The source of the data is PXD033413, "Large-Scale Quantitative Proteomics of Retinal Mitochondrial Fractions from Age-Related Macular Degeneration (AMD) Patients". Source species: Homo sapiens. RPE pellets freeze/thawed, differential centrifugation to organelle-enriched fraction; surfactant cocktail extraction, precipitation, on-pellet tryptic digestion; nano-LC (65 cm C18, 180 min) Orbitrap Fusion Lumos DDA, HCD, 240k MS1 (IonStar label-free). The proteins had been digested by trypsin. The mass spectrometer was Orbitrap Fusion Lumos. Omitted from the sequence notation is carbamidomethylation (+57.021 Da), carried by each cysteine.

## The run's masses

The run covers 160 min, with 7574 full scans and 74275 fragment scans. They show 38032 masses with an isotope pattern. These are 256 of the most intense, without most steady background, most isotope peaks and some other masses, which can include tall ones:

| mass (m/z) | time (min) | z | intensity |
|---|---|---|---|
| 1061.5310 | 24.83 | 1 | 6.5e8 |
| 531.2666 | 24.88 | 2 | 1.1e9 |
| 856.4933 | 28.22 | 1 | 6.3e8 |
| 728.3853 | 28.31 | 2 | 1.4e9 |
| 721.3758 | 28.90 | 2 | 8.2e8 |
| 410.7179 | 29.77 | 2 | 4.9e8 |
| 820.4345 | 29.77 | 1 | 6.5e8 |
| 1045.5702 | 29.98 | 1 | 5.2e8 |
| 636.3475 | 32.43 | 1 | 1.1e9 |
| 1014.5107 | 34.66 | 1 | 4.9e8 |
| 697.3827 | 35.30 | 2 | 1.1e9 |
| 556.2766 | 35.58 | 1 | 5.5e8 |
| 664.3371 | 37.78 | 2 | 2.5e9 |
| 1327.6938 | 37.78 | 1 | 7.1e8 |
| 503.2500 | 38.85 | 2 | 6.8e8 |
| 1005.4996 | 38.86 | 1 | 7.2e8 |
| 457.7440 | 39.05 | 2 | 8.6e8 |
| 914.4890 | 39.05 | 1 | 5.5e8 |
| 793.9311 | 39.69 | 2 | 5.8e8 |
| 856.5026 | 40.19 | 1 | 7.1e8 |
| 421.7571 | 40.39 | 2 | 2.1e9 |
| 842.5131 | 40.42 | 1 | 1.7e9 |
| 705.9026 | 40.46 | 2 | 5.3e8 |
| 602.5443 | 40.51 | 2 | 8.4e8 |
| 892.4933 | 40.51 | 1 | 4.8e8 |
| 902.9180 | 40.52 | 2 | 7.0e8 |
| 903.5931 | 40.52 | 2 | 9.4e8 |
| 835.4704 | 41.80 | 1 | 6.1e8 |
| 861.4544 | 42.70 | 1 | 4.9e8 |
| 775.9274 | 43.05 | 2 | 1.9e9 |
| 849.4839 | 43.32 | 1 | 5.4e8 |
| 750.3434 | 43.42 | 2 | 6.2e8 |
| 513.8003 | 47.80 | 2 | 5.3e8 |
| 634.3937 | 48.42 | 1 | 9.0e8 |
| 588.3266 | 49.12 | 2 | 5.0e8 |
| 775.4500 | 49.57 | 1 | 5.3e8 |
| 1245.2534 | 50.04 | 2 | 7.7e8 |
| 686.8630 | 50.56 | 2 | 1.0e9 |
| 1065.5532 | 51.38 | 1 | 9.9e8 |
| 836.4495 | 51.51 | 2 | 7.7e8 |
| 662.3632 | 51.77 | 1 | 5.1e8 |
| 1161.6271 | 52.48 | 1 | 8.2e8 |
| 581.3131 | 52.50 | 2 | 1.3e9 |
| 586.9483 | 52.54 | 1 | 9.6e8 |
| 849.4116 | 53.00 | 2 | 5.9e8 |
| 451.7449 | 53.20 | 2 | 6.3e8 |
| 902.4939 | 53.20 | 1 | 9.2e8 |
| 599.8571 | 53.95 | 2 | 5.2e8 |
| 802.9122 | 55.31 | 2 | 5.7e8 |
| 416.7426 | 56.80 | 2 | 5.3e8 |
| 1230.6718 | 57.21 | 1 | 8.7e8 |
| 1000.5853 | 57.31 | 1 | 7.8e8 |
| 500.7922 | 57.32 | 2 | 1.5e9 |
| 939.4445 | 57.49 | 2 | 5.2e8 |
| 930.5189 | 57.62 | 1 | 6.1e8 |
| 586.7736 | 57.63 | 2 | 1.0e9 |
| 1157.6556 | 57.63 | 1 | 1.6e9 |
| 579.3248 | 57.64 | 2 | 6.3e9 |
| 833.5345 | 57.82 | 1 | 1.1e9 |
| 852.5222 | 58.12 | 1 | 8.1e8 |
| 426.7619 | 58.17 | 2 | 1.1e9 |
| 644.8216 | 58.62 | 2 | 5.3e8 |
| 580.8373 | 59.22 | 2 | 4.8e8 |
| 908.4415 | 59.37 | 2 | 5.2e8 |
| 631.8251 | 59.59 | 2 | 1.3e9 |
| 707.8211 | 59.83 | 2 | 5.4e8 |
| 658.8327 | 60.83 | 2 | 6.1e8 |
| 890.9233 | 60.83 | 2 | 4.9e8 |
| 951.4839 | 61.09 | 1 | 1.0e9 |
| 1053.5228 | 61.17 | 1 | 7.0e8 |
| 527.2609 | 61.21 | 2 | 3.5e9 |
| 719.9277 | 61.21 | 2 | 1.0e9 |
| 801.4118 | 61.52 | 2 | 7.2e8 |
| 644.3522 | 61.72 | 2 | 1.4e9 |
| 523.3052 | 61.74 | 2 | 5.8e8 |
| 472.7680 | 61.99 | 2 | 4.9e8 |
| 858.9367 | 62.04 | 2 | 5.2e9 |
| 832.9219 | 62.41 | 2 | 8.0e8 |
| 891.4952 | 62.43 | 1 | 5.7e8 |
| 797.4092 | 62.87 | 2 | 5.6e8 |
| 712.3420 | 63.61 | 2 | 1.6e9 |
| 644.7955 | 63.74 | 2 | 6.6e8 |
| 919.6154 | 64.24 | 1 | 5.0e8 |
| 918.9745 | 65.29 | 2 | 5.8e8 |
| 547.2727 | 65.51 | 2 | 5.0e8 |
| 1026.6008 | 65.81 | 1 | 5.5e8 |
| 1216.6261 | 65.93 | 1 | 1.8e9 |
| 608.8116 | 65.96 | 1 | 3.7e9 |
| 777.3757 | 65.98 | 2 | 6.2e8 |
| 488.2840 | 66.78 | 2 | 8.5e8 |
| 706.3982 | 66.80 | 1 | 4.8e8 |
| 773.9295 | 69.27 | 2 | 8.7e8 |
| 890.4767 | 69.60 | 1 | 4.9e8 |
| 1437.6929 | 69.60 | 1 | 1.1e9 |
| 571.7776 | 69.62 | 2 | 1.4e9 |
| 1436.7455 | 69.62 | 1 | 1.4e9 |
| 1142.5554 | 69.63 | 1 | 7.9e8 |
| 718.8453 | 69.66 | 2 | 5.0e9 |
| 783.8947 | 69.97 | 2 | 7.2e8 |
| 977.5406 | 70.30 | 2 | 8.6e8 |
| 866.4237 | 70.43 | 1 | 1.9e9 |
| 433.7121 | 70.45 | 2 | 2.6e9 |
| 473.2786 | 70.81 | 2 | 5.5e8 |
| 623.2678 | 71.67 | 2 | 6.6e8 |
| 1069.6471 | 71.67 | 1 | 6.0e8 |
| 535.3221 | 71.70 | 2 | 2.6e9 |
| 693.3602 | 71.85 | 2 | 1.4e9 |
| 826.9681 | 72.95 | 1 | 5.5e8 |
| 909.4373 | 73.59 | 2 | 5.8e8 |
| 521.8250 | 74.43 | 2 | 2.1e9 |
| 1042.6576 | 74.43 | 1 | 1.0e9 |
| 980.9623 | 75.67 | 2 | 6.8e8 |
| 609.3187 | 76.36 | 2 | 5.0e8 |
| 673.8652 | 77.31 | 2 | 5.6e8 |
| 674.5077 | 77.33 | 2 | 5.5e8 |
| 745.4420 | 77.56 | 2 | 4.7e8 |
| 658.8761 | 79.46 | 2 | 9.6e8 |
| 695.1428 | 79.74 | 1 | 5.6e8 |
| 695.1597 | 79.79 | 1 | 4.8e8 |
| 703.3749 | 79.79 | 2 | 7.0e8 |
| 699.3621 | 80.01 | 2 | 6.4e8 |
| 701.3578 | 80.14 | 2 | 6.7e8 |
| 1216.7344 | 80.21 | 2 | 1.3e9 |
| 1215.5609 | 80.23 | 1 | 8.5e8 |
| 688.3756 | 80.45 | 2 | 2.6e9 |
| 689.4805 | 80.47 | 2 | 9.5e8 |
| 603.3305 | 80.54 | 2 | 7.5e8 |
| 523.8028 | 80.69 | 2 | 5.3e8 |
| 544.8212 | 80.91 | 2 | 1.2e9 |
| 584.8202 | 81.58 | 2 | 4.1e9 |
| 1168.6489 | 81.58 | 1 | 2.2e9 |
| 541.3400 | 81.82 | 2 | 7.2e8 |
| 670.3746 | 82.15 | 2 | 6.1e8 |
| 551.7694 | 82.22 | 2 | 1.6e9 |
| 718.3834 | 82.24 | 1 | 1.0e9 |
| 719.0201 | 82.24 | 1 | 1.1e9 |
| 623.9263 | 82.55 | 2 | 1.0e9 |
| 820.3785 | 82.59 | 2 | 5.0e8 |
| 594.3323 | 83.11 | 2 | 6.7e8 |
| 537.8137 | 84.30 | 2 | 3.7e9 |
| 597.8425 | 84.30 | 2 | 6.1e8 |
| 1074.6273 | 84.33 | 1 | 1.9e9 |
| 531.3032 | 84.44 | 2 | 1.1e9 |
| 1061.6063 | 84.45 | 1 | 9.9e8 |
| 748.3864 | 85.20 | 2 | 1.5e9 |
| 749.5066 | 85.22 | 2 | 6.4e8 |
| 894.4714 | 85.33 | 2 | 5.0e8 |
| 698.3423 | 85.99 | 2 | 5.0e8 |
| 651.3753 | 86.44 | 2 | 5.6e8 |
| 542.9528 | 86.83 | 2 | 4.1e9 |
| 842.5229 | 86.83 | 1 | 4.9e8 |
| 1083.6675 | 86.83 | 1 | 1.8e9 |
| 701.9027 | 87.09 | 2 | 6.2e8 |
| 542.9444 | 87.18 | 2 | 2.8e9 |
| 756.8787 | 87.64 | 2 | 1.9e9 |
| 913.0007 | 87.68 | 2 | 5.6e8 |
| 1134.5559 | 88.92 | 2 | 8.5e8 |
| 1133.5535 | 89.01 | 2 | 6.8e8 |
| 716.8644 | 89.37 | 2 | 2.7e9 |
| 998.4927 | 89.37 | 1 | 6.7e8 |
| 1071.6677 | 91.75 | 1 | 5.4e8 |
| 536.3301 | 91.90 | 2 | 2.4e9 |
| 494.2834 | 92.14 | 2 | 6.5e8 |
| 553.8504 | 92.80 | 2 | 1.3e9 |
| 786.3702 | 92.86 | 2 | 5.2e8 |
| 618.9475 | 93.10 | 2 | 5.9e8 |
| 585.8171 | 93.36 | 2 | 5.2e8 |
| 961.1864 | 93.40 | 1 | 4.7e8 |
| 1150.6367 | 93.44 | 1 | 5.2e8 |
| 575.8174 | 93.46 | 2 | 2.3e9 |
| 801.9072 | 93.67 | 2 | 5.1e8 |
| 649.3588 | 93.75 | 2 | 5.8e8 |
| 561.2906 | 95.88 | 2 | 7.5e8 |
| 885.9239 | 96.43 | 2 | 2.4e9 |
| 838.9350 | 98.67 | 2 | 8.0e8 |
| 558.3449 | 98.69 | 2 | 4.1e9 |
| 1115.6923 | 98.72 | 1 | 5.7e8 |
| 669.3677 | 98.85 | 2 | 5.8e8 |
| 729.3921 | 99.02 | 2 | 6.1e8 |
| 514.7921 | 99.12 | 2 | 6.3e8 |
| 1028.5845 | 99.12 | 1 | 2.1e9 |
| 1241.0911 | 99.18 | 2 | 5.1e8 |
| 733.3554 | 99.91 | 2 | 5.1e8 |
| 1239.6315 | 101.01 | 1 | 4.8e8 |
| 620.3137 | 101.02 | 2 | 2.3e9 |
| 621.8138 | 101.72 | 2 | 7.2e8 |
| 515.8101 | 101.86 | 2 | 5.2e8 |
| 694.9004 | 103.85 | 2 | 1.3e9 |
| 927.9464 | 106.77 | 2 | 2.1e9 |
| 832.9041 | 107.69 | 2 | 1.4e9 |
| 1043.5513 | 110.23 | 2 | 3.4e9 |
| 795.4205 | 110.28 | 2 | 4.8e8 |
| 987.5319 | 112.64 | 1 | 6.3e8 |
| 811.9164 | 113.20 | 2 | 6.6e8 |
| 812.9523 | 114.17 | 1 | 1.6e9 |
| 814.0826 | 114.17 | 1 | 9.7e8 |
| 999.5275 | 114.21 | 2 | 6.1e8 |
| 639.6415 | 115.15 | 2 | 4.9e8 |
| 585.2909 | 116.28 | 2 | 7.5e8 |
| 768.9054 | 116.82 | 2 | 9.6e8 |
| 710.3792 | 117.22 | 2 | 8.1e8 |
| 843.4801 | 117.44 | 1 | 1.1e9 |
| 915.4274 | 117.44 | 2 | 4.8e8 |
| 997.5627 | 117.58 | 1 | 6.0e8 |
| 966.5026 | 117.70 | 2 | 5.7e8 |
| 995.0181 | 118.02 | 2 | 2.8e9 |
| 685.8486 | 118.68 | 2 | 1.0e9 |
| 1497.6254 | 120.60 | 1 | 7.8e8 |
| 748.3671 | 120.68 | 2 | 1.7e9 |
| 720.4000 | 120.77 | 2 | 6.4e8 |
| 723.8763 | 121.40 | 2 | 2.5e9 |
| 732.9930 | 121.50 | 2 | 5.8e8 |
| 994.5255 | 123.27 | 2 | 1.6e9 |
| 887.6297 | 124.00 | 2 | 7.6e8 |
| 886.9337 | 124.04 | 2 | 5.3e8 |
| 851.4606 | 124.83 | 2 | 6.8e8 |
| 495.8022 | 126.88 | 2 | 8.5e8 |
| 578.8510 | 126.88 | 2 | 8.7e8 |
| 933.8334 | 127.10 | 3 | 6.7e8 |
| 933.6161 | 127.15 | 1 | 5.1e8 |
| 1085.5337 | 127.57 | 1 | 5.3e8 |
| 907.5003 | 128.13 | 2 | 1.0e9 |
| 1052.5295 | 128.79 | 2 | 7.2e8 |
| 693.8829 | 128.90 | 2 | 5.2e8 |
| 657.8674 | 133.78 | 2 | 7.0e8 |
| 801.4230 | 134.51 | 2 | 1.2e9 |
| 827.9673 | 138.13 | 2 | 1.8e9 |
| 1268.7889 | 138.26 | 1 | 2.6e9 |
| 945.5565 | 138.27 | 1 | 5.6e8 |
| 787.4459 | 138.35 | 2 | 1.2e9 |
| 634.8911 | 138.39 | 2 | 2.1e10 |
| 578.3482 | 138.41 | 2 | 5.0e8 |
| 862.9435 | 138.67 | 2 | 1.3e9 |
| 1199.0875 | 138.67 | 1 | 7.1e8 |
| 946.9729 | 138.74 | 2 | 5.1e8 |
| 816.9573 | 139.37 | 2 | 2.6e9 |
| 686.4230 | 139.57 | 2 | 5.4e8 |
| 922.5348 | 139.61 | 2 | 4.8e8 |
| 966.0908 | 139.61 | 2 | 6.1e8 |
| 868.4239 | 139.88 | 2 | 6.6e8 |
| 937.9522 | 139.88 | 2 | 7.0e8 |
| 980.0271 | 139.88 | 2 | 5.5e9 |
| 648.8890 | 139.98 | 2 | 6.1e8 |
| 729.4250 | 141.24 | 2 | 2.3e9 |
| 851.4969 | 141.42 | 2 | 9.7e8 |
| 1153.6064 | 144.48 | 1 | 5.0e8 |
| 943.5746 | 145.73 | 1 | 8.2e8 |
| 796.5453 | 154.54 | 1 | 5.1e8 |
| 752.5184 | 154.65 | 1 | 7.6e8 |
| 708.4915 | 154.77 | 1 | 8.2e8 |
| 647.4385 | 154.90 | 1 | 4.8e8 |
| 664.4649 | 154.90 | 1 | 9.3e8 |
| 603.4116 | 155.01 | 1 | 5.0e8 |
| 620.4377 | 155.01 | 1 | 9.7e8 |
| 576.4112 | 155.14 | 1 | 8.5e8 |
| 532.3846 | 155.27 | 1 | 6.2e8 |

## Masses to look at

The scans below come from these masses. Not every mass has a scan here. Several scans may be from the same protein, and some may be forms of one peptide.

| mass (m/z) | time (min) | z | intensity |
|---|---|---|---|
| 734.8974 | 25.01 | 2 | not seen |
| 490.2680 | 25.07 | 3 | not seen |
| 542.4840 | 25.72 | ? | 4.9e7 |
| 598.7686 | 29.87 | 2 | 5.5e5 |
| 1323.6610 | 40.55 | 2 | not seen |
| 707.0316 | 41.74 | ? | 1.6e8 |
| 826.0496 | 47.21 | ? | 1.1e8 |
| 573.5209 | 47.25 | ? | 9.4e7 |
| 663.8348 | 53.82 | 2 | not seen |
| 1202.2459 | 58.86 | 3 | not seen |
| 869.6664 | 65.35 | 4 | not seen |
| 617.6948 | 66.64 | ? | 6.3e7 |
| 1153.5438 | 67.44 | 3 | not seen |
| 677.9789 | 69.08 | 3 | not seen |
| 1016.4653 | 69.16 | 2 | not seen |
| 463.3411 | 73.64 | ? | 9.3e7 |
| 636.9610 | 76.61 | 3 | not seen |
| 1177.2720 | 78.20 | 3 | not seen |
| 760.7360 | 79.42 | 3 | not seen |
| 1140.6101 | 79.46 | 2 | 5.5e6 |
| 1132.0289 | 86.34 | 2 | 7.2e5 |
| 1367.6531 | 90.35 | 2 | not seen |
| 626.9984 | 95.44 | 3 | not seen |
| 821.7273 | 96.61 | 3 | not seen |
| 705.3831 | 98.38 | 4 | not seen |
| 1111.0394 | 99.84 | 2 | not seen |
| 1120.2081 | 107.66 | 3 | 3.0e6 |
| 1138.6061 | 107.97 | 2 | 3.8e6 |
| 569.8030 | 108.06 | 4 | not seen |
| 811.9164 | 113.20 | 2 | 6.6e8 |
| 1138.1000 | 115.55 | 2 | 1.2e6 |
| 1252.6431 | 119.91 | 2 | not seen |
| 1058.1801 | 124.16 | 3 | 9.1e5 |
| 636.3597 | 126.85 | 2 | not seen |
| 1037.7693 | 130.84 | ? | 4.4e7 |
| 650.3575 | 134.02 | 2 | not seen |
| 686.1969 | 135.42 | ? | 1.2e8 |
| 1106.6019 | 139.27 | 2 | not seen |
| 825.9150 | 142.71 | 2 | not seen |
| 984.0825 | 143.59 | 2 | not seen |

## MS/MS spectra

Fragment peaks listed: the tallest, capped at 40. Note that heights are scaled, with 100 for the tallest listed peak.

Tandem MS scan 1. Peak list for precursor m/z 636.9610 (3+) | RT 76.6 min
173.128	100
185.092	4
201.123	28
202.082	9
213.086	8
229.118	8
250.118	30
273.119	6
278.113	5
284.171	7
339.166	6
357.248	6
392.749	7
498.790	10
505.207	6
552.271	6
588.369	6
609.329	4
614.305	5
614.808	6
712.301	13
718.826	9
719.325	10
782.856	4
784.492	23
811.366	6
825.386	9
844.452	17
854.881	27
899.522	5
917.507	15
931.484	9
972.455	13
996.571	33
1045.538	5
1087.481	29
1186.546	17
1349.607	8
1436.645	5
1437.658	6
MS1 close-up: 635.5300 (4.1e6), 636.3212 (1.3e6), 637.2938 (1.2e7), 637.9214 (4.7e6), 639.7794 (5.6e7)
Best match: SLSGGASYVDFLCHMHK
Confidence in the match: firm, 99%
Identified fragments:
173.128	a2
201.123	b2
202.082	internal SGG
273.119	internal SGGA
284.171	y2
552.271	y4
712.301	y5
718.826	y11(2+)
719.325	y11(2+) 13C
782.856	y13(2+)
811.366	y14(2+)
825.386	y6
854.881	y15(2+)
972.455	y7
1087.481	y8
1186.546	y9
1349.607	y10
1436.645	y11
1437.658	y11 13C

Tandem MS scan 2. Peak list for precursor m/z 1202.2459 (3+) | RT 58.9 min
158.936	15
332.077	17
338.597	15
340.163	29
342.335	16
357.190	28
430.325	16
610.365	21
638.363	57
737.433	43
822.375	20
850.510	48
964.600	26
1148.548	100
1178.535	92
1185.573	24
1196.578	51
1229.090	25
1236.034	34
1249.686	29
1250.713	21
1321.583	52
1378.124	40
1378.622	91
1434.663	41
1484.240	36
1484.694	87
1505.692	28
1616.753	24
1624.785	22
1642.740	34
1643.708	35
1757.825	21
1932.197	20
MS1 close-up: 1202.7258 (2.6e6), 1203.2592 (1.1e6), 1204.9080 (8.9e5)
Best match: KNNPAIVIIGNN[Deamidated]GQIHYDHQNDGASQALASCQR
Confidence in the match: good, 90%
Identified fragments:
340.163	b3-NH3
357.190	b3
610.365	a6
638.363	b6
737.433	b7
850.510	b8
1148.548	y11
1178.535	y21(2+)
1196.578	prec-NH3(3+)
1229.090	b22(2+)
1236.034	y22(2+)
1249.686	b12
1321.583	y24(2+)
1378.124	y25(2+)
1378.622	y25(2+) 13C
1434.663	y26(2+)
1484.240	b28-NH3(2+)
1505.692	y14
1624.785	y30(2+)
1642.740	y15

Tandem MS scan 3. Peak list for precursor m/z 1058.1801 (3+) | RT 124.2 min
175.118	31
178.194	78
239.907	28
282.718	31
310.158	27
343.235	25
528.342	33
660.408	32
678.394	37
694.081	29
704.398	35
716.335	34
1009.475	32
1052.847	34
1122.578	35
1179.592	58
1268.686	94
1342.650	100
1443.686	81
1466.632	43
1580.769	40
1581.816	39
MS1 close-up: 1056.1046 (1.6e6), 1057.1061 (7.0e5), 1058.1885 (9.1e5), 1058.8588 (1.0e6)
Best match: KIESEEYEEALSLAHTYGLDTDLVYQR
Confidence in the match: good, 90%
Identified fragments:
175.118	y1
343.235	a3
678.394	y5
716.335	b6
1009.475	y8
1122.578	y9
1179.592	y10
1342.650	y11
1443.686	y12
1580.769	y13

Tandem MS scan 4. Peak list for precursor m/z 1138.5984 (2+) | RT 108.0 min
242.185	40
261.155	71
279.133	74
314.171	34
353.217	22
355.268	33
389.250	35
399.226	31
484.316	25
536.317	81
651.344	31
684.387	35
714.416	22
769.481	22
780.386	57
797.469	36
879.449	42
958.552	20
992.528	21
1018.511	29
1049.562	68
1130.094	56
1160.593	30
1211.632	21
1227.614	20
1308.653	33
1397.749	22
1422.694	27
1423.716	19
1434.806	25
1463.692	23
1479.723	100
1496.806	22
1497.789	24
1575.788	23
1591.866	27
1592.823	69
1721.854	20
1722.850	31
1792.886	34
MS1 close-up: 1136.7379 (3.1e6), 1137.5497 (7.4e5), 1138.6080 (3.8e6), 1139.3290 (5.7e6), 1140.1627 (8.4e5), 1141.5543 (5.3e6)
Best match: LKLEAELGNMQGLVEDFKNK
Confidence in the match: firm, 99%
Identified fragments:
242.185	b2
261.155	y2
314.171	internal LEA
355.268	b3
389.250	y3
399.226	internal GLVE
484.316	b4
536.317	y4
651.344	y5
684.387	b6
769.481	a7
780.386	y6
797.469	b7
879.449	y7
992.528	y8
1049.562	y9
1130.094	prec-NH3(2+)
1160.593	y10-NH3
1308.653	y11
1397.749	b13
1422.694	y12
1479.723	y13
1496.806	b14
1575.788	y14-NH3
1592.823	y14
1721.854	y15
1722.850	b16-H2O
1792.886	y16

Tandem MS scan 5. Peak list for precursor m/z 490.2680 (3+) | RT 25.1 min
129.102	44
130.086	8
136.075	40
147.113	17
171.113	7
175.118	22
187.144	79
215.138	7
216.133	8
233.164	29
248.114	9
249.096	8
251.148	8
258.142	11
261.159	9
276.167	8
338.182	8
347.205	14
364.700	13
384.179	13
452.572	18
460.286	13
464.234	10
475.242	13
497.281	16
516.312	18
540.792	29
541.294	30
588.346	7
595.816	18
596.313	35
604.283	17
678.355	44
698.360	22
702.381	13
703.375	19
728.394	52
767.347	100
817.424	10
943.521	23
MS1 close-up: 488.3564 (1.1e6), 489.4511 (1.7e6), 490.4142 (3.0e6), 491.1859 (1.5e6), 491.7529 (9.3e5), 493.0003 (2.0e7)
Best match: IFQHSKPDLQQK
Confidence in the match: firm, 99%
Identified fragments:
129.102	y1-H2O
130.086	y1-NH3
147.113	y1
233.164	a2
258.142	y2-NH3
261.159	b2
364.700	y6(2+)
452.572	y11(3+)
516.312	y4
540.792	y9(2+)
541.294	y9(2+) 13C
595.816	y10-H2O(2+)
596.313	y10-NH3(2+)
678.355	y11(2+)
728.394	y6
943.521	y8

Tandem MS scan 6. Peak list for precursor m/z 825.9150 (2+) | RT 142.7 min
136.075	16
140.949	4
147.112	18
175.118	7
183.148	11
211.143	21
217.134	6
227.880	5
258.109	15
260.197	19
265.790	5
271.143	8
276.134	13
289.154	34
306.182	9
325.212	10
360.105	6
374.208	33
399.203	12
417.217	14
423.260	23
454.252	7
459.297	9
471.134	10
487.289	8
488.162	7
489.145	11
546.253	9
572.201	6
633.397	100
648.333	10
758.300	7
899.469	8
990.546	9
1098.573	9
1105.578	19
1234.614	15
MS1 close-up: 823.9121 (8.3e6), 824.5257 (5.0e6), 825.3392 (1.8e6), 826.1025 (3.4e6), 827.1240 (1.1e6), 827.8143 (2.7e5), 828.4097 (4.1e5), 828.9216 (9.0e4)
Best match: [Formyl]-LFQEDDEIPLYLK
Confidence in the match: good, 85%
Other candidates: something else [speculative, 15%]
Identified fragments:
136.075	Imm-Y
147.112	y1
183.148	internal IP-CO
211.143	internal IP
258.109	internal QE
260.197	y2
271.143	b2-H2O
276.134	internal FQ
289.154	b2
360.105	internal EDD
374.208	internal PLY
399.203	b3-H2O
417.217	b3
423.260	y3
487.289	internal IPLY
488.162	internal QEDD
489.145	internal EDDE
546.253	b4
633.397	y5
758.300	b6-H2O
990.546	y8
1105.578	y9
1234.614	y10

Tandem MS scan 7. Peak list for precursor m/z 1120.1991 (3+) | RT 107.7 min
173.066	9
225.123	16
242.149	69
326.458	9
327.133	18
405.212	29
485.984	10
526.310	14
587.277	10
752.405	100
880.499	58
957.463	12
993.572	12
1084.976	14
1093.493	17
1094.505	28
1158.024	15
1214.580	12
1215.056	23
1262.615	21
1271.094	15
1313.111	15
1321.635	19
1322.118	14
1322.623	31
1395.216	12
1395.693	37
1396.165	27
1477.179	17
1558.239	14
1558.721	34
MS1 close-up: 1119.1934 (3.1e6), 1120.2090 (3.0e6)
Best match: LQYYFTLLENCGCADLGNCAIKPETHIR as its M+2 isotope
Confidence in the match: good, 90%
Identified fragments:
225.123	b2-NH3
242.149	b2
327.133	internal YY
405.212	b3
526.310	y4
752.405	y6
880.499	y7
993.572	y8
1084.976	y19-NH3(2+)
1093.493	y19(2+)
1158.024	y20(2+)
1214.580	y21(2+)
1262.615	y22-NH3(2+)
1271.094	y22(2+)
1313.111	y23-NH3(2+)
1321.635	y23(2+)
1395.693	y12
1558.239	y26(2+)

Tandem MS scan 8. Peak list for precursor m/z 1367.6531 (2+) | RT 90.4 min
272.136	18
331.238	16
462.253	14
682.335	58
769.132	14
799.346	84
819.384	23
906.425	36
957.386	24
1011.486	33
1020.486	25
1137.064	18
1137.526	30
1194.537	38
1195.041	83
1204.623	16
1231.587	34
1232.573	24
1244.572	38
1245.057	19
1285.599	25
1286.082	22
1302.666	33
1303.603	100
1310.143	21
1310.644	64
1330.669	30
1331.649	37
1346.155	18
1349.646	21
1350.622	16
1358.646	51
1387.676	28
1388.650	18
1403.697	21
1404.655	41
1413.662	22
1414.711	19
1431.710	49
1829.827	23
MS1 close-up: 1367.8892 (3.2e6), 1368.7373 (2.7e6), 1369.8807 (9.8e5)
Best match: DRHFAGDVLGYVTPWNSHGYDVTK
Confidence in the match: firm, 99%
Identified fragments:
272.136	b2
462.253	y4
682.335	y6
799.346	b7
819.384	y7
906.425	y8
1011.486	b9
1020.486	y9
1194.537	b21(2+)
1195.041	b21(2+) 13C
1231.587	b11
1285.599	y11-H2O
1286.082	b23-NH3(2+)
1303.603	y11
1310.143	y23(2+)
1310.644	y23(2+) 13C
1330.669	b12
1358.646	prec-H2O(2+)
1403.697	a13
1404.655	y12
1431.710	b13

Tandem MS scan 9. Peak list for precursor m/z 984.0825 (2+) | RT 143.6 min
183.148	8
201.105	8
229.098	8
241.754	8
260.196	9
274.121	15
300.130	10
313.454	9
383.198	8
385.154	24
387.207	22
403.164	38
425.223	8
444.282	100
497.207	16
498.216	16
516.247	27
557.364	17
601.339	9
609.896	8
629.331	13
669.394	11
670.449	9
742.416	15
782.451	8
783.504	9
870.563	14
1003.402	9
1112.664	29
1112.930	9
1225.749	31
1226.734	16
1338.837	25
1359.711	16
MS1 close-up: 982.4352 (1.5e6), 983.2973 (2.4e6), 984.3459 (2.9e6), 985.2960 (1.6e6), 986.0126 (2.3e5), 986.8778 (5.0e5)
Best match: ELCLLLLNQSLLLPSLK
Confidence in the match: firm, 99%
Identified fragments:
260.196	y2
274.121	internal LC
385.154	b3-H2O
387.207	internal LCL
403.164	b3
444.282	y4
516.247	b4
557.364	y5
601.339	a5
629.331	b5
670.449	y6
742.416	b6
870.563	y8
1112.664	y10
1225.749	y11
1338.837	y12

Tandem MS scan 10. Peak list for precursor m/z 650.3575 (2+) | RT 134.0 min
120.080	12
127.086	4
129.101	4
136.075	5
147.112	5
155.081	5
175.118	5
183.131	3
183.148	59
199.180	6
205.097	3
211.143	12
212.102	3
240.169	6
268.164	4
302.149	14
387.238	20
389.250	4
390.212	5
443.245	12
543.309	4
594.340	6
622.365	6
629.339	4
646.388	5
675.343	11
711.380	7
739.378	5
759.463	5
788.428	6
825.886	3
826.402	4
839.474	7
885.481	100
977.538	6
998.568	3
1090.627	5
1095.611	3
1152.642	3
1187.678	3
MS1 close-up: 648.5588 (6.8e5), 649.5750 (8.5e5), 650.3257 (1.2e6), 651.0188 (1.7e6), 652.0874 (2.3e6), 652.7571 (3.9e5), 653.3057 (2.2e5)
Best match: FGPIPLGS[Formyl]LGWK
Confidence in the match: good, 85%
Other candidates: something else [speculative, 15%]
Identified fragments:
120.080	Imm-F
127.086	internal GP-CO
129.101	y1-H2O
147.112	y1
155.081	internal GP
183.148	internal PI-CO
205.097	b2
211.143	internal PI
268.164	internal GPI
302.149	b3
390.212	y3
443.245	y8(2+)
675.343	y6
788.428	y7
885.481	y8
998.568	y9
1095.611	y10
1152.642	y11

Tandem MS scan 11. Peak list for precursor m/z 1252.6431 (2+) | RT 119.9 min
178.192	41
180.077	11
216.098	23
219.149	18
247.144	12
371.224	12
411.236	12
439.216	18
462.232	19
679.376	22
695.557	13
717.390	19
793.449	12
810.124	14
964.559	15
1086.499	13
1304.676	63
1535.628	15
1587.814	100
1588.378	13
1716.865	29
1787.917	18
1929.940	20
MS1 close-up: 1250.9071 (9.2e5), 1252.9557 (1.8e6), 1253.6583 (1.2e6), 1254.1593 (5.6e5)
Best match: FVSQIAAAEPWPENATLYQQLK
Confidence in the match: good, 90%
Identified fragments:
216.098	internal SQ
219.149	a2
247.144	b2
371.224	y3-NH3
462.232	b4
679.376	y5
717.390	b7
964.559	y8
1304.676	y11
1587.814	y13
1716.865	y14
1787.917	y15
1929.940	y17

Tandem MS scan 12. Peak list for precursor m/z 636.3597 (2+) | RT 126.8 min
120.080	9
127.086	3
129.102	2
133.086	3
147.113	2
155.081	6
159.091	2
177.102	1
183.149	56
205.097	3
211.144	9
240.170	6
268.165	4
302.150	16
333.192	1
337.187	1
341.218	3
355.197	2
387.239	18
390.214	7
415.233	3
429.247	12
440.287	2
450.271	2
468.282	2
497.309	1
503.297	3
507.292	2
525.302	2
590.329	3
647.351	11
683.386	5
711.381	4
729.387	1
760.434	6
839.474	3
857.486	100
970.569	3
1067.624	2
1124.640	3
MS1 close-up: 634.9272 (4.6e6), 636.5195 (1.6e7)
Against scan 10, the neutral mass is about 28.00 Da lighter. Recurring here: scan 10's b2, b3, y1 and y3. Moved by the same mass, divided by the ion's charge: that scan's y6 to 647.351, y7 to 760.434, y8 to 857.486, y8(2+) to 429.247, y9 to 970.569.
Best match: FGPIPLGSLGWK
Confidence in the match: firm, 99%
Identified fragments:
120.080	Imm-F
127.086	internal GP-CO
129.102	y1-H2O
147.113	y1
155.081	internal GP
159.091	Imm-W
177.102	a2
183.149	internal PI-CO
205.097	b2
211.144	internal PI
268.165	internal GPI
302.150	b3
333.192	y2
355.197	internal PLGS
387.239	a4
390.214	y3
415.233	b4
429.247	y8(2+)
468.282	internal PLGSL
503.297	y4
525.302	internal PLGSLG
590.329	y5
647.351	y6
760.434	y7
839.474	y8-H2O
857.486	y8
970.569	y9
1067.624	y10
1124.640	y11

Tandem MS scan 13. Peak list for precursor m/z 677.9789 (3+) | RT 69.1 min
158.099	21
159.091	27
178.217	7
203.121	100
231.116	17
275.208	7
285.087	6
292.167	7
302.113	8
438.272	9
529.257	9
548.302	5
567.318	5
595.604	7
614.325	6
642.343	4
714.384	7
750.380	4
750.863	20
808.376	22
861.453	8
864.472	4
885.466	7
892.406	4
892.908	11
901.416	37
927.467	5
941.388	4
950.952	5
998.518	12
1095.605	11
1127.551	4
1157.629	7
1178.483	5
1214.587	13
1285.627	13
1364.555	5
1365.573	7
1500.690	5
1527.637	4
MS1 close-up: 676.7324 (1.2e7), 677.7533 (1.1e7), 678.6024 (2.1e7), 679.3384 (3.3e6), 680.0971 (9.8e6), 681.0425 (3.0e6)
Best match: MVWDSQASEHFFEYKK
Confidence in the match: firm, 99%
Identified fragments:
159.091	Imm-W
203.121	a2
231.116	b2
275.208	y2
292.167	internal YK
302.113	internal WD
438.272	y3
567.318	y4
714.384	y5
750.863	y12(2+)
808.376	y13(2+)
861.453	y6
892.406	y14-H2O(2+)
892.908	y14-NH3(2+)
901.416	y14(2+)
950.952	y15(2+)
998.518	y7
1127.551	y8
1214.587	y9
1285.627	y10
Probable second peptide in the scan: CTPLGSVLPPCR, 2+, precursor 678.84. Ions: y4 529.257, y5 642.343, y8 885.466, y10 1095.605

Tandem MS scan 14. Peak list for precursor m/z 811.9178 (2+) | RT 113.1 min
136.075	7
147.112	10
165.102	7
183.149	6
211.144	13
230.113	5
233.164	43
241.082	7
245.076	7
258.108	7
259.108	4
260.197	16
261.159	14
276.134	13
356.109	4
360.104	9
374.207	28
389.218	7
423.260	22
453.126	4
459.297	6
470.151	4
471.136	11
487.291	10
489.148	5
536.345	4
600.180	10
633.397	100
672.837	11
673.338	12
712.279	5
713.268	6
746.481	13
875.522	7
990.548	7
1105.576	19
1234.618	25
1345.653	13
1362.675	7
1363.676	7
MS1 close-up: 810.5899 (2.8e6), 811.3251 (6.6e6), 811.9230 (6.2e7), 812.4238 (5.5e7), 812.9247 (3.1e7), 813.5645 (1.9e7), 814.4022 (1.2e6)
Compared with scan 6, this peptide measures about 27.99 Da lighter. The peaks in common include scan 6's y1, y2, y3, y5, y8, y9 and y10. Shifted by that mass: that scan's b2 to 261.159, b3 to 389.218.
Best match: LFQEDDEIPLYLK
Confidence in the match: firm, 99%
Identified fragments:
136.075	Imm-Y
147.112	y1
183.149	internal IP-CO
211.144	internal IP
230.113	internal QE-CO
233.164	a2
245.076	internal ED
258.108	internal QE
260.197	y2
261.159	b2
276.134	internal FQ
360.104	internal EDD
374.207	internal PLY
389.218	b3
423.260	y3
487.291	internal IPLY
489.148	internal EDDE
536.345	y4
633.397	y5
672.837	y11-H2O(2+)
673.338	y11-H2O(2+) 13C
746.481	y6
875.522	y7
990.548	y8
1105.576	y9
1234.618	y10
1362.675	y11
1363.676	y11 13C

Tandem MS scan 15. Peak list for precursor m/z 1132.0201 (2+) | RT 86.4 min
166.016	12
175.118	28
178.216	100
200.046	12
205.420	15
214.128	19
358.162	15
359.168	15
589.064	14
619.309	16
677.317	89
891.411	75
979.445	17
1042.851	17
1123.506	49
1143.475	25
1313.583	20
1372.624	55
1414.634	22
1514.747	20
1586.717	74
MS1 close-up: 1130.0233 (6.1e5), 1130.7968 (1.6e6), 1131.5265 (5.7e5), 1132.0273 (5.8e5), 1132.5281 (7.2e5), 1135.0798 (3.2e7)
Best match: GREMFEVTGLHDVDQGWMR
Confidence in the match: good, 90%
Identified fragments:
175.118	y1
214.128	b2
677.317	y5
891.411	y7
979.445	b17(2+)
1123.506	prec-NH3(2+)
1143.475	y9
1313.583	y11
1372.624	b12
1414.634	y12
1586.717	b14

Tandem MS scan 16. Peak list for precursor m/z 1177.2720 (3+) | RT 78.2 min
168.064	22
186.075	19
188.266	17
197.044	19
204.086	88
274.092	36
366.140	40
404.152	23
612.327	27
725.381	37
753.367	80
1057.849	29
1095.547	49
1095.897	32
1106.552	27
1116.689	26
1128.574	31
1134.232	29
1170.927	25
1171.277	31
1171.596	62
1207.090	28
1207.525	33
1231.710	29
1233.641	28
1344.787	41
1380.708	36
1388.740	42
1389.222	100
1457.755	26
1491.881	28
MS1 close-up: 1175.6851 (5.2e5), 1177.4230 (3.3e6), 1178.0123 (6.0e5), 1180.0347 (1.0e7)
Best match: LVSGMQHPGSAGGVYETTQHFIDIKEHLHIVK as its M+1 isotope
Confidence in the match: tentative, 60%
Other candidates: something else [tentative, 40%]
Identified fragments:
725.381	a7
753.367	b7
1116.689	y9
1170.927	prec-H2O(3+)
1171.277	prec-NH3(3+)
1207.090	b23(2+)
1231.710	y10
1344.787	y11
1388.740	y25(2+)
1491.881	y12

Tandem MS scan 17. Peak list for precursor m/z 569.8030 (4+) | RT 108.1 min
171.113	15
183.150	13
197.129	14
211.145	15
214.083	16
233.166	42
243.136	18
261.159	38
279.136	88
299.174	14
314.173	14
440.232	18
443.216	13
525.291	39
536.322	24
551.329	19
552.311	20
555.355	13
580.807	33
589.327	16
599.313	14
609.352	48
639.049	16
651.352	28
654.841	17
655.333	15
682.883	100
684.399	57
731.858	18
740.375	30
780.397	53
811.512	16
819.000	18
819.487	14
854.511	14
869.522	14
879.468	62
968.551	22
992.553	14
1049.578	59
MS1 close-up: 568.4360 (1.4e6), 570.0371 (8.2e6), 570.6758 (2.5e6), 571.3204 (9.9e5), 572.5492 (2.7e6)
Same neutral mass as scan 4, in a different charge state and at about the same time. The peaks in common include scan 4's b6, y2, y4, y5, y6, y7 and y9.
Best match: LKLEAELGNMQGLVEDFKNK
Confidence in the match: firm, 99%
Identified fragments:
171.113	internal LG
243.136	internal LE
261.159	y2
299.174	internal QGL
314.173	internal LEA
440.232	y7(2+)
443.216	internal LEAE
525.291	y9(2+)
536.322	y4
555.355	b5
580.807	y10-NH3(2+)
589.327	y10(2+)
651.352	y5
654.841	y11(2+)
684.399	b6
731.858	y13-NH3(2+)
740.375	y13(2+)
780.397	y6
854.511	b8
879.468	y7
968.551	b9
992.553	y8
1049.578	y9

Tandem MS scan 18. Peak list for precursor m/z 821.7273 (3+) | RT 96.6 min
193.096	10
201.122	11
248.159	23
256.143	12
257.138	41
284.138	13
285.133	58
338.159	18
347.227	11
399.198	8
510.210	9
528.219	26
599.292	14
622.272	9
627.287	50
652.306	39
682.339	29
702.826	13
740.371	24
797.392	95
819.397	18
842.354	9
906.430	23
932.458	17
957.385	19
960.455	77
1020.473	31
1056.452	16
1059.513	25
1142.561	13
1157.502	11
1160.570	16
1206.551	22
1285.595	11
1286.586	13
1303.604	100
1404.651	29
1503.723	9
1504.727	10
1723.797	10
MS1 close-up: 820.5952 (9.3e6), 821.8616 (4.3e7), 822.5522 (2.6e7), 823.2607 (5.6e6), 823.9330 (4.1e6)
Against scan 8, this peptide measures about 271.13 Da lighter. The peaks in common include that scan's y6, y7, y8, y9, y11 and y12. Shifted by that mass: that scan's b7 to 528.219 (b5 here), b9 to 740.371 (b7 here), b11 to 960.455 (b9 here), b13 to 1160.570 (b11 here).
Best match: HFAGDVLGYVTPWNSHGYDVTK
Confidence in the match: firm, 99%
Identified fragments:
201.122	internal VT
248.159	y2
256.143	internal PW-CO
257.138	a2
284.138	internal PW
285.133	b2
338.159	b3-H2O
347.227	y3
399.198	b8(2+)
510.210	b5-H2O
528.219	b5
599.292	a6
622.272	internal PWNSH
627.287	b6
652.306	y11(2+)
682.339	y6
702.826	y12(2+)
740.371	b7
797.392	b8
819.397	y7
906.430	y8
932.458	a9
960.455	b9
1020.473	y9
1059.513	b10
1142.561	b11-H2O
1160.570	b11
1206.551	y10
1285.595	y11-H2O
1286.586	y11-NH3
1303.604	y11
1404.651	y12
1503.723	y13
1504.727	y13 13C
1723.797	y15

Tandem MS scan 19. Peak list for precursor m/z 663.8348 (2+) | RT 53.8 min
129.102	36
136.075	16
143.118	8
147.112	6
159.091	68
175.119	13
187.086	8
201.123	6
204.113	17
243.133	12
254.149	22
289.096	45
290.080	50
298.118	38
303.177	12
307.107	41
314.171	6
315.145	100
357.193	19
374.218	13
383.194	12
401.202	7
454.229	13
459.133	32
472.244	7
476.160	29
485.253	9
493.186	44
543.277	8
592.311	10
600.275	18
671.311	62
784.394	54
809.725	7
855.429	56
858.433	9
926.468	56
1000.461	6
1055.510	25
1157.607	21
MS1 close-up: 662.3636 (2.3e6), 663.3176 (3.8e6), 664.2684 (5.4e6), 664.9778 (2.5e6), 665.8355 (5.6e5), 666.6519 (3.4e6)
Best match: ASLEAAIAD[Dehydrated]AEQR
Confidence in the match: tentative, 45%
Other candidates: ASLEAAIADAE[Dehydrated]QR [tentative, 40%]
The peaks do not settle the modification site.
Identified fragments, taking the likeliest candidate:
175.119	y1
254.149	b3-H2O
303.177	y2
314.171	internal LEA
383.194	b4-H2O
401.202	b4
454.229	b5-H2O
472.244	b5
543.277	b6
600.275	y5
671.311	y6
784.394	y7
855.429	y8
926.468	y9
1055.510	y10

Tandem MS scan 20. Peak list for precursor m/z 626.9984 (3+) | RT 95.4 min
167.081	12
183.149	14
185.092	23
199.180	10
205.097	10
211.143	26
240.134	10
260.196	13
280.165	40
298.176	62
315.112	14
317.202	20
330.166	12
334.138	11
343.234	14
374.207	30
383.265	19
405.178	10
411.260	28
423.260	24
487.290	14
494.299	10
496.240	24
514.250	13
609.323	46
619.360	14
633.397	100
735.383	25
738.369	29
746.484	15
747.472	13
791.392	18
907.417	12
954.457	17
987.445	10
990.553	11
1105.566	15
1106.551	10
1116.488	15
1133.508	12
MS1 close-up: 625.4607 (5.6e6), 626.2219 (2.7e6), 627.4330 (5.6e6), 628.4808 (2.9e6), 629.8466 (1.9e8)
Relative to scan 14, the neutral mass is about 256.15 Da heavier. Shared peaks include that scan's y2, y3, y5, y6, y8 and y9.
Best match: QKLFQEDDEIPLYLK
Confidence in the match: good, 90%
Identified fragments:
240.134	b2-NH3
260.196	y2
317.202	y5(2+)
374.207	internal PLY
405.178	internal FQE
423.260	y3
487.290	internal IPLY
633.397	y5
746.484	y6
987.445	b8-NH3
990.553	y8
1105.566	y9
1116.488	b9-NH3
1133.508	b9

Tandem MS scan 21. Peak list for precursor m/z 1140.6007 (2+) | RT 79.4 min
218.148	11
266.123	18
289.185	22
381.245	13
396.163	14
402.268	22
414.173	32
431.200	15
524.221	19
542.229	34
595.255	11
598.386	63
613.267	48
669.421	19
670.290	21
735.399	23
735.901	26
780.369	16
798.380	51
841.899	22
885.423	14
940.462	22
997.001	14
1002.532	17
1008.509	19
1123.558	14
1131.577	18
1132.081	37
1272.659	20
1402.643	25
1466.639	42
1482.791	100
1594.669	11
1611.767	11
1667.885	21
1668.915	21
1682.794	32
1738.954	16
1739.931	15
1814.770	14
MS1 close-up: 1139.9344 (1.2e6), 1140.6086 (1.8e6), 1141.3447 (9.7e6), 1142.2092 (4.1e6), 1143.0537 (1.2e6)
Best match: EFHQAGKPIGLCCIAPVLAAK
Confidence in the match: firm, 99%
Identified fragments:
218.148	y2
266.123	internal HQ
289.185	y3
381.245	internal PIGL
396.163	b3-H2O
402.268	y4
414.173	b3
524.221	b4-H2O
542.229	b4
595.255	b5-H2O
598.386	y6
613.267	b5
669.421	y7
670.290	b6
780.369	b7-H2O
798.380	b7
841.899	b15(2+)
1002.532	y19(2+)
1008.509	b9
1131.577	prec-H2O(2+)
1132.081	prec-NH3(2+)
1272.659	y12
1482.791	y14
1611.767	b14
1682.794	b15
1738.954	y17

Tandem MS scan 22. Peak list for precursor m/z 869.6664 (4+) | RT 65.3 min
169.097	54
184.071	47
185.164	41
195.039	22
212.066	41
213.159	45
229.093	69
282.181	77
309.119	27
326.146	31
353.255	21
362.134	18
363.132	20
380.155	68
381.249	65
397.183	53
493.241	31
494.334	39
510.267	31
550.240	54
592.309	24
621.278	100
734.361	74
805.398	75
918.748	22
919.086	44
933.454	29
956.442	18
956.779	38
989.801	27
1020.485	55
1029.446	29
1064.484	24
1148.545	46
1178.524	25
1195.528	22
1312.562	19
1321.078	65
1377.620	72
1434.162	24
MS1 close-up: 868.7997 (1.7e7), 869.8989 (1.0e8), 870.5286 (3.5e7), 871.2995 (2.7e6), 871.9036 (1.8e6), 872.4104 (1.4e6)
Best match: NNPAIVIIGNNGQIHYDHQNDGASQALASCQR
Confidence in the match: firm, 99%
Identified fragments:
169.097	internal PA
185.164	internal IV-CO
212.066	b2-NH3
213.159	internal IV
229.093	b2
282.181	internal PAI
309.119	b3-NH3
326.146	b3
380.155	b4-NH3
381.249	internal PAIV
397.183	b4
493.241	b5-NH3
494.334	internal PAIVI
510.267	b5
550.240	y4
592.309	b6-NH3
621.278	y5
734.361	y6
805.398	y7
918.748	y25(3+)
919.086	y25(3+) 13C
933.454	y8
956.442	y26(3+)
956.779	y26(3+) 13C
1020.485	y9
1029.446	y18(2+)
1148.545	y11
1178.524	y21(2+)
1312.562	y24-NH3(2+)
1321.078	y24(2+)
1377.620	y13
1434.162	y26(2+)

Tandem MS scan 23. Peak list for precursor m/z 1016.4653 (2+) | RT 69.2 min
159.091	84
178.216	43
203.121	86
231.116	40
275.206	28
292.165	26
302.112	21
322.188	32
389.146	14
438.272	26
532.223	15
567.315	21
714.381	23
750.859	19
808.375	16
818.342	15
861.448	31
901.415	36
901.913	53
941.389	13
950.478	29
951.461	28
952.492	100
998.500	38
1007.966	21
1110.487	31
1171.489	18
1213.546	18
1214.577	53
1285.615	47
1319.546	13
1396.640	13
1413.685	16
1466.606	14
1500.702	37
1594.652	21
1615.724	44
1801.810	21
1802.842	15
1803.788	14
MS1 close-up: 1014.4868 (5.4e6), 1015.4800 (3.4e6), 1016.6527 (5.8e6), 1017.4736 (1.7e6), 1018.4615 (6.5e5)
Same neutral mass as scan 13, at another charge and at about the same time. The peaks in common include scan 13's y5, y6, y7, y9, y10, y12(2+), y13(2+) and y14(2+).
Best match: MVWDSQASEHFFEYKK
Confidence in the match: firm, 99%
Identified fragments:
159.091	Imm-W
203.121	a2
231.116	b2
275.206	y2
292.165	internal YK
302.112	internal WD
389.146	internal WDS
438.272	y3
532.223	b4
567.315	y4
714.381	y5
750.859	y12(2+)
808.375	y13(2+)
818.342	b7
861.448	y6
901.415	y14(2+)
901.913	y14(2+) 13C
998.500	y7
1007.966	prec-NH3(2+)
1171.489	b10
1214.577	y9
1285.615	y10
1396.640	y11-NH3
1413.685	y11
1500.702	y12
1594.652	b13
1615.724	y13
1801.810	y14

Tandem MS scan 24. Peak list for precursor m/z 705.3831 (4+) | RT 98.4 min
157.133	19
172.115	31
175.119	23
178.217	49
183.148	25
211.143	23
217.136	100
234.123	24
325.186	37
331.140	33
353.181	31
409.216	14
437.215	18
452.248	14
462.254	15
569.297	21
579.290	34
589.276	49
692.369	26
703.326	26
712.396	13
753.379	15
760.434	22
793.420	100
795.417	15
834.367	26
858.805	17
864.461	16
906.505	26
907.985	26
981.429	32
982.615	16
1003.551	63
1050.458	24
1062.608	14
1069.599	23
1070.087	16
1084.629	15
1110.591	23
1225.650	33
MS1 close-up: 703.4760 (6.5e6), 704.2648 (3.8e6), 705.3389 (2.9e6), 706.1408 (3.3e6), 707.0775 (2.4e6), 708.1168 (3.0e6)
Best match: MIGLEHPLIPVQHQYVVTSTISEVK
Confidence in the match: good, 90%
Identified fragments:
217.136	a2
325.186	internal PVQ
437.215	internal GLEH
462.254	y4
858.805	y23(3+)
864.461	y8
907.985	y16(2+)
1062.608	y10
1069.599	y19(2+)
1225.650	y11

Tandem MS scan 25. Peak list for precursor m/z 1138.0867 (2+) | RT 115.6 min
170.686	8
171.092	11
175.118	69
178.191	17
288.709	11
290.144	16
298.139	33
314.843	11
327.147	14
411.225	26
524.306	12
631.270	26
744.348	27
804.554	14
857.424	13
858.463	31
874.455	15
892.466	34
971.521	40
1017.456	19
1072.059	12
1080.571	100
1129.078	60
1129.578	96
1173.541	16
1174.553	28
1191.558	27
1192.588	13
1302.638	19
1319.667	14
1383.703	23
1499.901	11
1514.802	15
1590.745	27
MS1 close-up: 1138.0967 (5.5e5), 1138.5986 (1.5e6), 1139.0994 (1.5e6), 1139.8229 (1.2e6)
Best match: DAFPEAIIVKPSDIFGREDR
Confidence in the match: firm, 99%
Identified fragments:
175.118	y1
290.144	y2
298.139	internal PEA
411.225	internal PEAI
524.306	internal PEAII
631.270	b6
744.348	b7
857.424	b8
858.463	y15(2+)
874.455	y7-H2O
892.466	y7
971.521	y17(2+)
1072.059	y19-NH3(2+)
1080.571	y19(2+)
1129.078	prec-H2O(2+)
1129.578	prec-NH3(2+)
1173.541	y10-H2O
1174.553	y10-NH3
1191.558	y10
1302.638	y11-NH3
1319.667	y11
1383.703	b13
1514.802	y13-NH3

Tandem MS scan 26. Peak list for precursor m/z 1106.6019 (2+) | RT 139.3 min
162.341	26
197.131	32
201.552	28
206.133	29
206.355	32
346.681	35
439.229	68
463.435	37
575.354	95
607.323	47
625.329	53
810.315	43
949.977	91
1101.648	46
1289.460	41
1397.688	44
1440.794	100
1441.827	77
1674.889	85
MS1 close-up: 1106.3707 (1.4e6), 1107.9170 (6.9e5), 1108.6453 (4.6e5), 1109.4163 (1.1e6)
Best match: ISTHVSFPLEGLDLQPFLAK
Confidence in the match: good, 90%
Identified fragments:
439.229	b4
575.354	y5
607.323	b6-H2O
625.329	b6
1101.648	y10
1440.794	y13
1674.889	y15

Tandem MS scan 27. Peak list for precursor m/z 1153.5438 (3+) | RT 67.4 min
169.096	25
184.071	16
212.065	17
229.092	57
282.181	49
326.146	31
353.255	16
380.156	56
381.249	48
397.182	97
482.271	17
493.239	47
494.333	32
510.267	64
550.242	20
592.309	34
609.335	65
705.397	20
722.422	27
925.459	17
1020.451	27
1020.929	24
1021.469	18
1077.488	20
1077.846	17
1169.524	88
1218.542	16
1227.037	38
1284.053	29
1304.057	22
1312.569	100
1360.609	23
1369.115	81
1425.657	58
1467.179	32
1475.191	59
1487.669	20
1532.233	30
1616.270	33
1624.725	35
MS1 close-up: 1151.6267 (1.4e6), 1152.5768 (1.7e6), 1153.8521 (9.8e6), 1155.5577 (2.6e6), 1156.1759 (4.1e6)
Best match: NNPAIVIIGNNGQIHYDHQN[Ammonia-loss]DGASQALASCQR
Confidence in the match: speculative, 20%
Other candidates: NNPAIVIIGNNGQIHYDHQNDGASQ[Ammonia-loss]ALASCQR [speculative, 10%]; something else [fair, 70%]
The peaks do not settle the modification site.
Identified fragments, taking the likeliest candidate:
169.096	internal PA
212.065	b2-NH3
229.092	b2
282.181	internal PAI
326.146	b3
380.156	b4-NH3
381.249	internal PAIV
397.182	b4
482.271	a5
493.239	b5-NH3
494.333	internal PAIVI
510.267	b5
550.242	y4
592.309	b6-NH3
609.335	b6
705.397	b7-NH3
722.422	b7
1020.929	y18(2+)
1077.488	y19(2+)
1218.542	y22-NH3(2+)
1227.037	y22(2+)
1284.053	y23(2+)
1304.057	y24-NH3(2+)
1312.569	y24(2+)
1360.609	y13
1369.115	y25(2+)
1425.657	y26(2+)
1475.191	y27(2+)

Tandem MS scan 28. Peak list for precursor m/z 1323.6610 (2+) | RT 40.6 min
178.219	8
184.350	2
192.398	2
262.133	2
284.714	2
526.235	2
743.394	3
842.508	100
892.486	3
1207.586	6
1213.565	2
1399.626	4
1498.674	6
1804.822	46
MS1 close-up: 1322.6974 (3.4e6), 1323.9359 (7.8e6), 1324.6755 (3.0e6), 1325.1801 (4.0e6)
Best match: AFEKLHCPEAGFSTQTVAAVGNRR
Confidence in the match: tentative, 60%
Other candidates: something else [tentative, 40%]
Identified fragments:
842.508	y8
1804.822	b16

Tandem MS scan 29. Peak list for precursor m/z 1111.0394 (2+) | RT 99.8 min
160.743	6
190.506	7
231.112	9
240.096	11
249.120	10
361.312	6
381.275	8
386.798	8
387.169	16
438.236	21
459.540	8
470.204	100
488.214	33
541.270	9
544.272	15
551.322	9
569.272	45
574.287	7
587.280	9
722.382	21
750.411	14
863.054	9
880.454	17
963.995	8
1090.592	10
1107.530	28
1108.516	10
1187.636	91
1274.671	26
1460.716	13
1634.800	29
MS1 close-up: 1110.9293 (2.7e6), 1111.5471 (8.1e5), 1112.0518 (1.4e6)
Best match: [Gln->pyro-Glu]-QQFTVSSGESPPLSAGNIYQK
Confidence in the match: firm, 99%
Identified fragments:
240.096	b2
387.169	b3
438.236	y3
470.204	b4-H2O
488.214	b4
551.322	y4
569.272	b5-H2O
587.280	b5
722.382	y6
880.454	y8
1090.592	y10
1187.636	y11
1274.671	y12
1460.716	y14
1634.800	y16

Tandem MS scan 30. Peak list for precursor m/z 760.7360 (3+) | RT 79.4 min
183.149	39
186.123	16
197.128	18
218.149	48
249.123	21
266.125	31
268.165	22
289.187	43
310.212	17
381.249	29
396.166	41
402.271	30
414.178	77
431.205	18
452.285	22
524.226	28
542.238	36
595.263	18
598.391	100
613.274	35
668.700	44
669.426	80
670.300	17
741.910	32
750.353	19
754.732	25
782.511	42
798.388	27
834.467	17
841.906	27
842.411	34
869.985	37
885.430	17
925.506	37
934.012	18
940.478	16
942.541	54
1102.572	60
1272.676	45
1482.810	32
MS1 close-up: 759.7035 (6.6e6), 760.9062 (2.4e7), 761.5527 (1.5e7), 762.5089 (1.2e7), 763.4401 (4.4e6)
The same neutral mass as scan 21, at another charge and at about the same time. Recurring here: scan 21's b15(2+), y2, y3, y4, y6, y7, y12 and y14.
Best match: EFHQAGKPIGLCCIAPVLAAK
Confidence in the match: firm, 99%
Identified fragments:
186.123	internal GK
197.128	internal PV
218.149	y2
249.123	a2
266.125	internal HQ
268.165	internal PIG
289.187	y3
310.212	internal PVL
381.249	internal PIGL
396.166	b3-H2O
402.271	y4
414.178	b3
452.285	internal PVLAA
524.226	b4-H2O
542.238	b4
595.263	b5-H2O
598.391	y6
613.274	b5
668.700	y19(3+)
669.426	y7
741.910	y14(2+)
754.732	prec-H2O(3+)
782.511	y8
798.388	b7
834.467	y16(2+)
841.906	b15(2+)
842.411	b15(2+) 13C
869.985	y17(2+)
925.506	y9-NH3
934.012	y18(2+)
942.541	y9
1102.572	y10
1272.676	y12
1482.810	y14

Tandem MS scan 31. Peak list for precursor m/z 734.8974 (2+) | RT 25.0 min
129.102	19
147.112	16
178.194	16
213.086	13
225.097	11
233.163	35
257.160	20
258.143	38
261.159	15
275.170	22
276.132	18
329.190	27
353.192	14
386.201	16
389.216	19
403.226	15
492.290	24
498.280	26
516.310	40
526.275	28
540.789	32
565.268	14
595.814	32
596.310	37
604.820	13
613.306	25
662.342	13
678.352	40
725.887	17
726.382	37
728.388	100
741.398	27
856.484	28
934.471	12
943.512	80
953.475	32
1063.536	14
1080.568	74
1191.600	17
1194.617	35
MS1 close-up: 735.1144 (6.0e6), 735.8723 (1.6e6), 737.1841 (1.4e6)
Same neutral mass as scan 5, at another charge and at about the same time. The peaks in common include that scan's b2, y1, y4, y6, y8, y9(2+) and y11(2+).
Best match: IFQHSKPDLQQK
Confidence in the match: firm, 99%
Identified fragments:
129.102	y1-H2O
147.112	y1
213.086	internal PD
225.097	internal HS
233.163	a2
257.160	y2-H2O
258.143	y2-NH3
261.159	b2
275.170	y2
276.132	internal FQ
353.192	internal HSK
386.201	y3-NH3
389.216	b3
403.226	y3
498.280	a4
516.310	y4
526.275	b4
540.789	y9(2+)
595.814	y10-H2O(2+)
596.310	y10-NH3(2+)
604.820	y10(2+)
613.306	b5
678.352	y11(2+)
725.887	prec-H2O(2+)
726.382	prec-NH3(2+)
728.388	y6
741.398	b6
856.484	y7
943.512	y8
953.475	b8
1063.536	y9-NH3
1080.568	y9
1191.600	y10-NH3
1194.617	b10

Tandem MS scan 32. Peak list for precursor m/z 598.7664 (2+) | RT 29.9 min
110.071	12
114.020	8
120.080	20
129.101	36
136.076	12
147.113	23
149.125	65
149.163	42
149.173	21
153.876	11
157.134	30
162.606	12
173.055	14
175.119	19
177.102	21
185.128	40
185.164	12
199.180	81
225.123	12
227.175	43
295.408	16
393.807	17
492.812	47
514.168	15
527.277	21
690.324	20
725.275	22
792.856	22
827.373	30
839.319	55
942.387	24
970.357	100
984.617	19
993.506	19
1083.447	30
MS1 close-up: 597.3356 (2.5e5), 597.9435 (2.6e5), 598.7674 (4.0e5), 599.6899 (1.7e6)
Best match: LLMNSCSEDK
Confidence in the match: firm, 99%
Identified fragments:
129.101	y1-H2O
147.113	y1
199.180	a2
227.175	b2
725.275	y6
839.319	y7
970.357	y8
1083.447	y9

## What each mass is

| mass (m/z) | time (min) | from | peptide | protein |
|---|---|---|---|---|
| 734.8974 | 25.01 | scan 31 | IFQHSKPDLQQK | NBAS |
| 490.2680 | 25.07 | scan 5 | IFQHSKPDLQQK | NBAS |
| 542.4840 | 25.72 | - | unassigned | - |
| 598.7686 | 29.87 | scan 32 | LLMNSCSEDK | NBAS |
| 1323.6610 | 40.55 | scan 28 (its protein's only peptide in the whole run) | AFEKLHCPEAGFSTQTVAAVGNRR (uncertain) | NEK5, if the peptide is right (rests on one peptide) |
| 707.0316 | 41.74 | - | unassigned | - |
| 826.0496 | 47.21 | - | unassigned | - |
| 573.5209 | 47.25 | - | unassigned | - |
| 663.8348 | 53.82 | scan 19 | ASLEAAIAD[Dehydrated]AEQR (site uncertain) | KRT8 (or a close relative) |
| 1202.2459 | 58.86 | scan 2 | KNNPAIVIIGNN[Deamidated]GQIHYDHQNDGASQALASCQR | LMAN1 |
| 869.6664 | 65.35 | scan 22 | NNPAIVIIGNNGQIHYDHQNDGASQALASCQR | LMAN1 |
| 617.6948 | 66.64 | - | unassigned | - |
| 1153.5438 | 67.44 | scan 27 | NNPAIVIIGNNGQIHYDHQN[Ammonia-loss]DGASQALASCQR (only a guess) | LMAN1, if the peptide is right |
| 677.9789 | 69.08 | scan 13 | MVWDSQASEHFFEYKK | CHID1 |
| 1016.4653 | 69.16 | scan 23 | MVWDSQASEHFFEYKK | CHID1 |
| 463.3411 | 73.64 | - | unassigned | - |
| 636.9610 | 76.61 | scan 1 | SLSGGASYVDFLCHMHK | SEC24C |
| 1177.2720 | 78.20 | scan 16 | LVSGMQHPGSAGGVYETTQHFIDIKEHLHIVK as its M+1 isotope (uncertain) | LMAN1, if the peptide is right |
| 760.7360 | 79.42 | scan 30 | EFHQAGKPIGLCCIAPVLAAK | GATD3 |
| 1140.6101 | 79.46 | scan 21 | EFHQAGKPIGLCCIAPVLAAK | GATD3 |
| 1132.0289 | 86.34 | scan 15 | GREMFEVTGLHDVDQGWMR | CHID1 |
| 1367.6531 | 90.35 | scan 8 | DRHFAGDVLGYVTPWNSHGYDVTK | CHID1 |
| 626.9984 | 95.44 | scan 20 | QKLFQEDDEIPLYLK | COX7A2 |
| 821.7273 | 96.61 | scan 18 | HFAGDVLGYVTPWNSHGYDVTK | CHID1 |
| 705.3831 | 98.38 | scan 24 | MIGLEHPLIPVQHQYVVTSTISEVK | DMGDH |
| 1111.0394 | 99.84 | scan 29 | [Gln->pyro-Glu]-QQFTVSSGESPPLSAGNIYQK | WDR81 |
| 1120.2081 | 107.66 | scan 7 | LQYYFTLLENCGCADLGNCAIKPETHIR as its M+2 isotope | NBAS |
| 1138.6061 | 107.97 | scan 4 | LKLEAELGNMQGLVEDFKNK | KRT8 (or a close relative) |
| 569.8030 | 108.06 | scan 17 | LKLEAELGNMQGLVEDFKNK | KRT8 (or a close relative) |
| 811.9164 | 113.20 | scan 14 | LFQEDDEIPLYLK | COX7A2 |
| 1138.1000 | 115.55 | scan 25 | DAFPEAIIVKPSDIFGREDR | NDUFA9 |
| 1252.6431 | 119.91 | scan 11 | FVSQIAAAEPWPENATLYQQLK | MTX2 |
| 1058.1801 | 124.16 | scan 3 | KIESEEYEEALSLAHTYGLDTDLVYQR | NBAS |
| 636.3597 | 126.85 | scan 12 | FGPIPLGSLGWK | NDUFA9 |
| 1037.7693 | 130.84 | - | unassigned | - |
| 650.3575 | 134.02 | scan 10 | FGPIPLGS[Formyl]LGWK | NDUFA9 |
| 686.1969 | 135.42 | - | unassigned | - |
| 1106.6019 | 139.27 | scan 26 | ISTHVSFPLEGLDLQPFLAK | USP33 |
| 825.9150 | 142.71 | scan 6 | [Formyl]-LFQEDDEIPLYLK | COX7A2 |
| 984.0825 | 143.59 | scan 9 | ELCLLLLNQSLLLPSLK | NBAS |

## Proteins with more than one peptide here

- Scans 2 and 22: 2 peptides of Protein ERGIC-53 (LMAN1, P49257). These scans cover residues 160-192 of its 510 residues. Scans 16 and 27 may belong here too.
- Scans 3, 5, 7, 9, 31 and 32: 5 peptides of NBAS subunit of NRZ tethering complex (NBAS, A2RRP1). These scans cover residues 533-559, 917-926, 972-983, 1759-1786 and 2241-2257 of its 2371 residues.
- Scans 4, 17 and 19: 2 peptides of Keratin, type II cytoskeletal 8 (KRT8, P05787). These scans cover residues 159-178 and 329-341 of its 483 residues.
- Scans 6, 14 and 20: 2 peptides of Cytochrome c oxidase subunit 7A2, mitochondrial (COX7A2, P14406). These scans cover residues 32-46 of its 83 residues.
- Scans 8, 13, 15, 18 and 23: 4 peptides of Chitinase domain-containing protein 1 (CHID1, Q9BWS9). These scans cover residues 74-97, 117-135 and 332-347 of its 393 residues.
- Scans 10, 12 and 25: 2 peptides of NADH dehydrogenase [ubiquinone] 1 alpha subcomplex subunit 9, mitochondrial (NDUFA9, Q16795). These scans cover residues 193-212 and 223-234 of its 377 residues.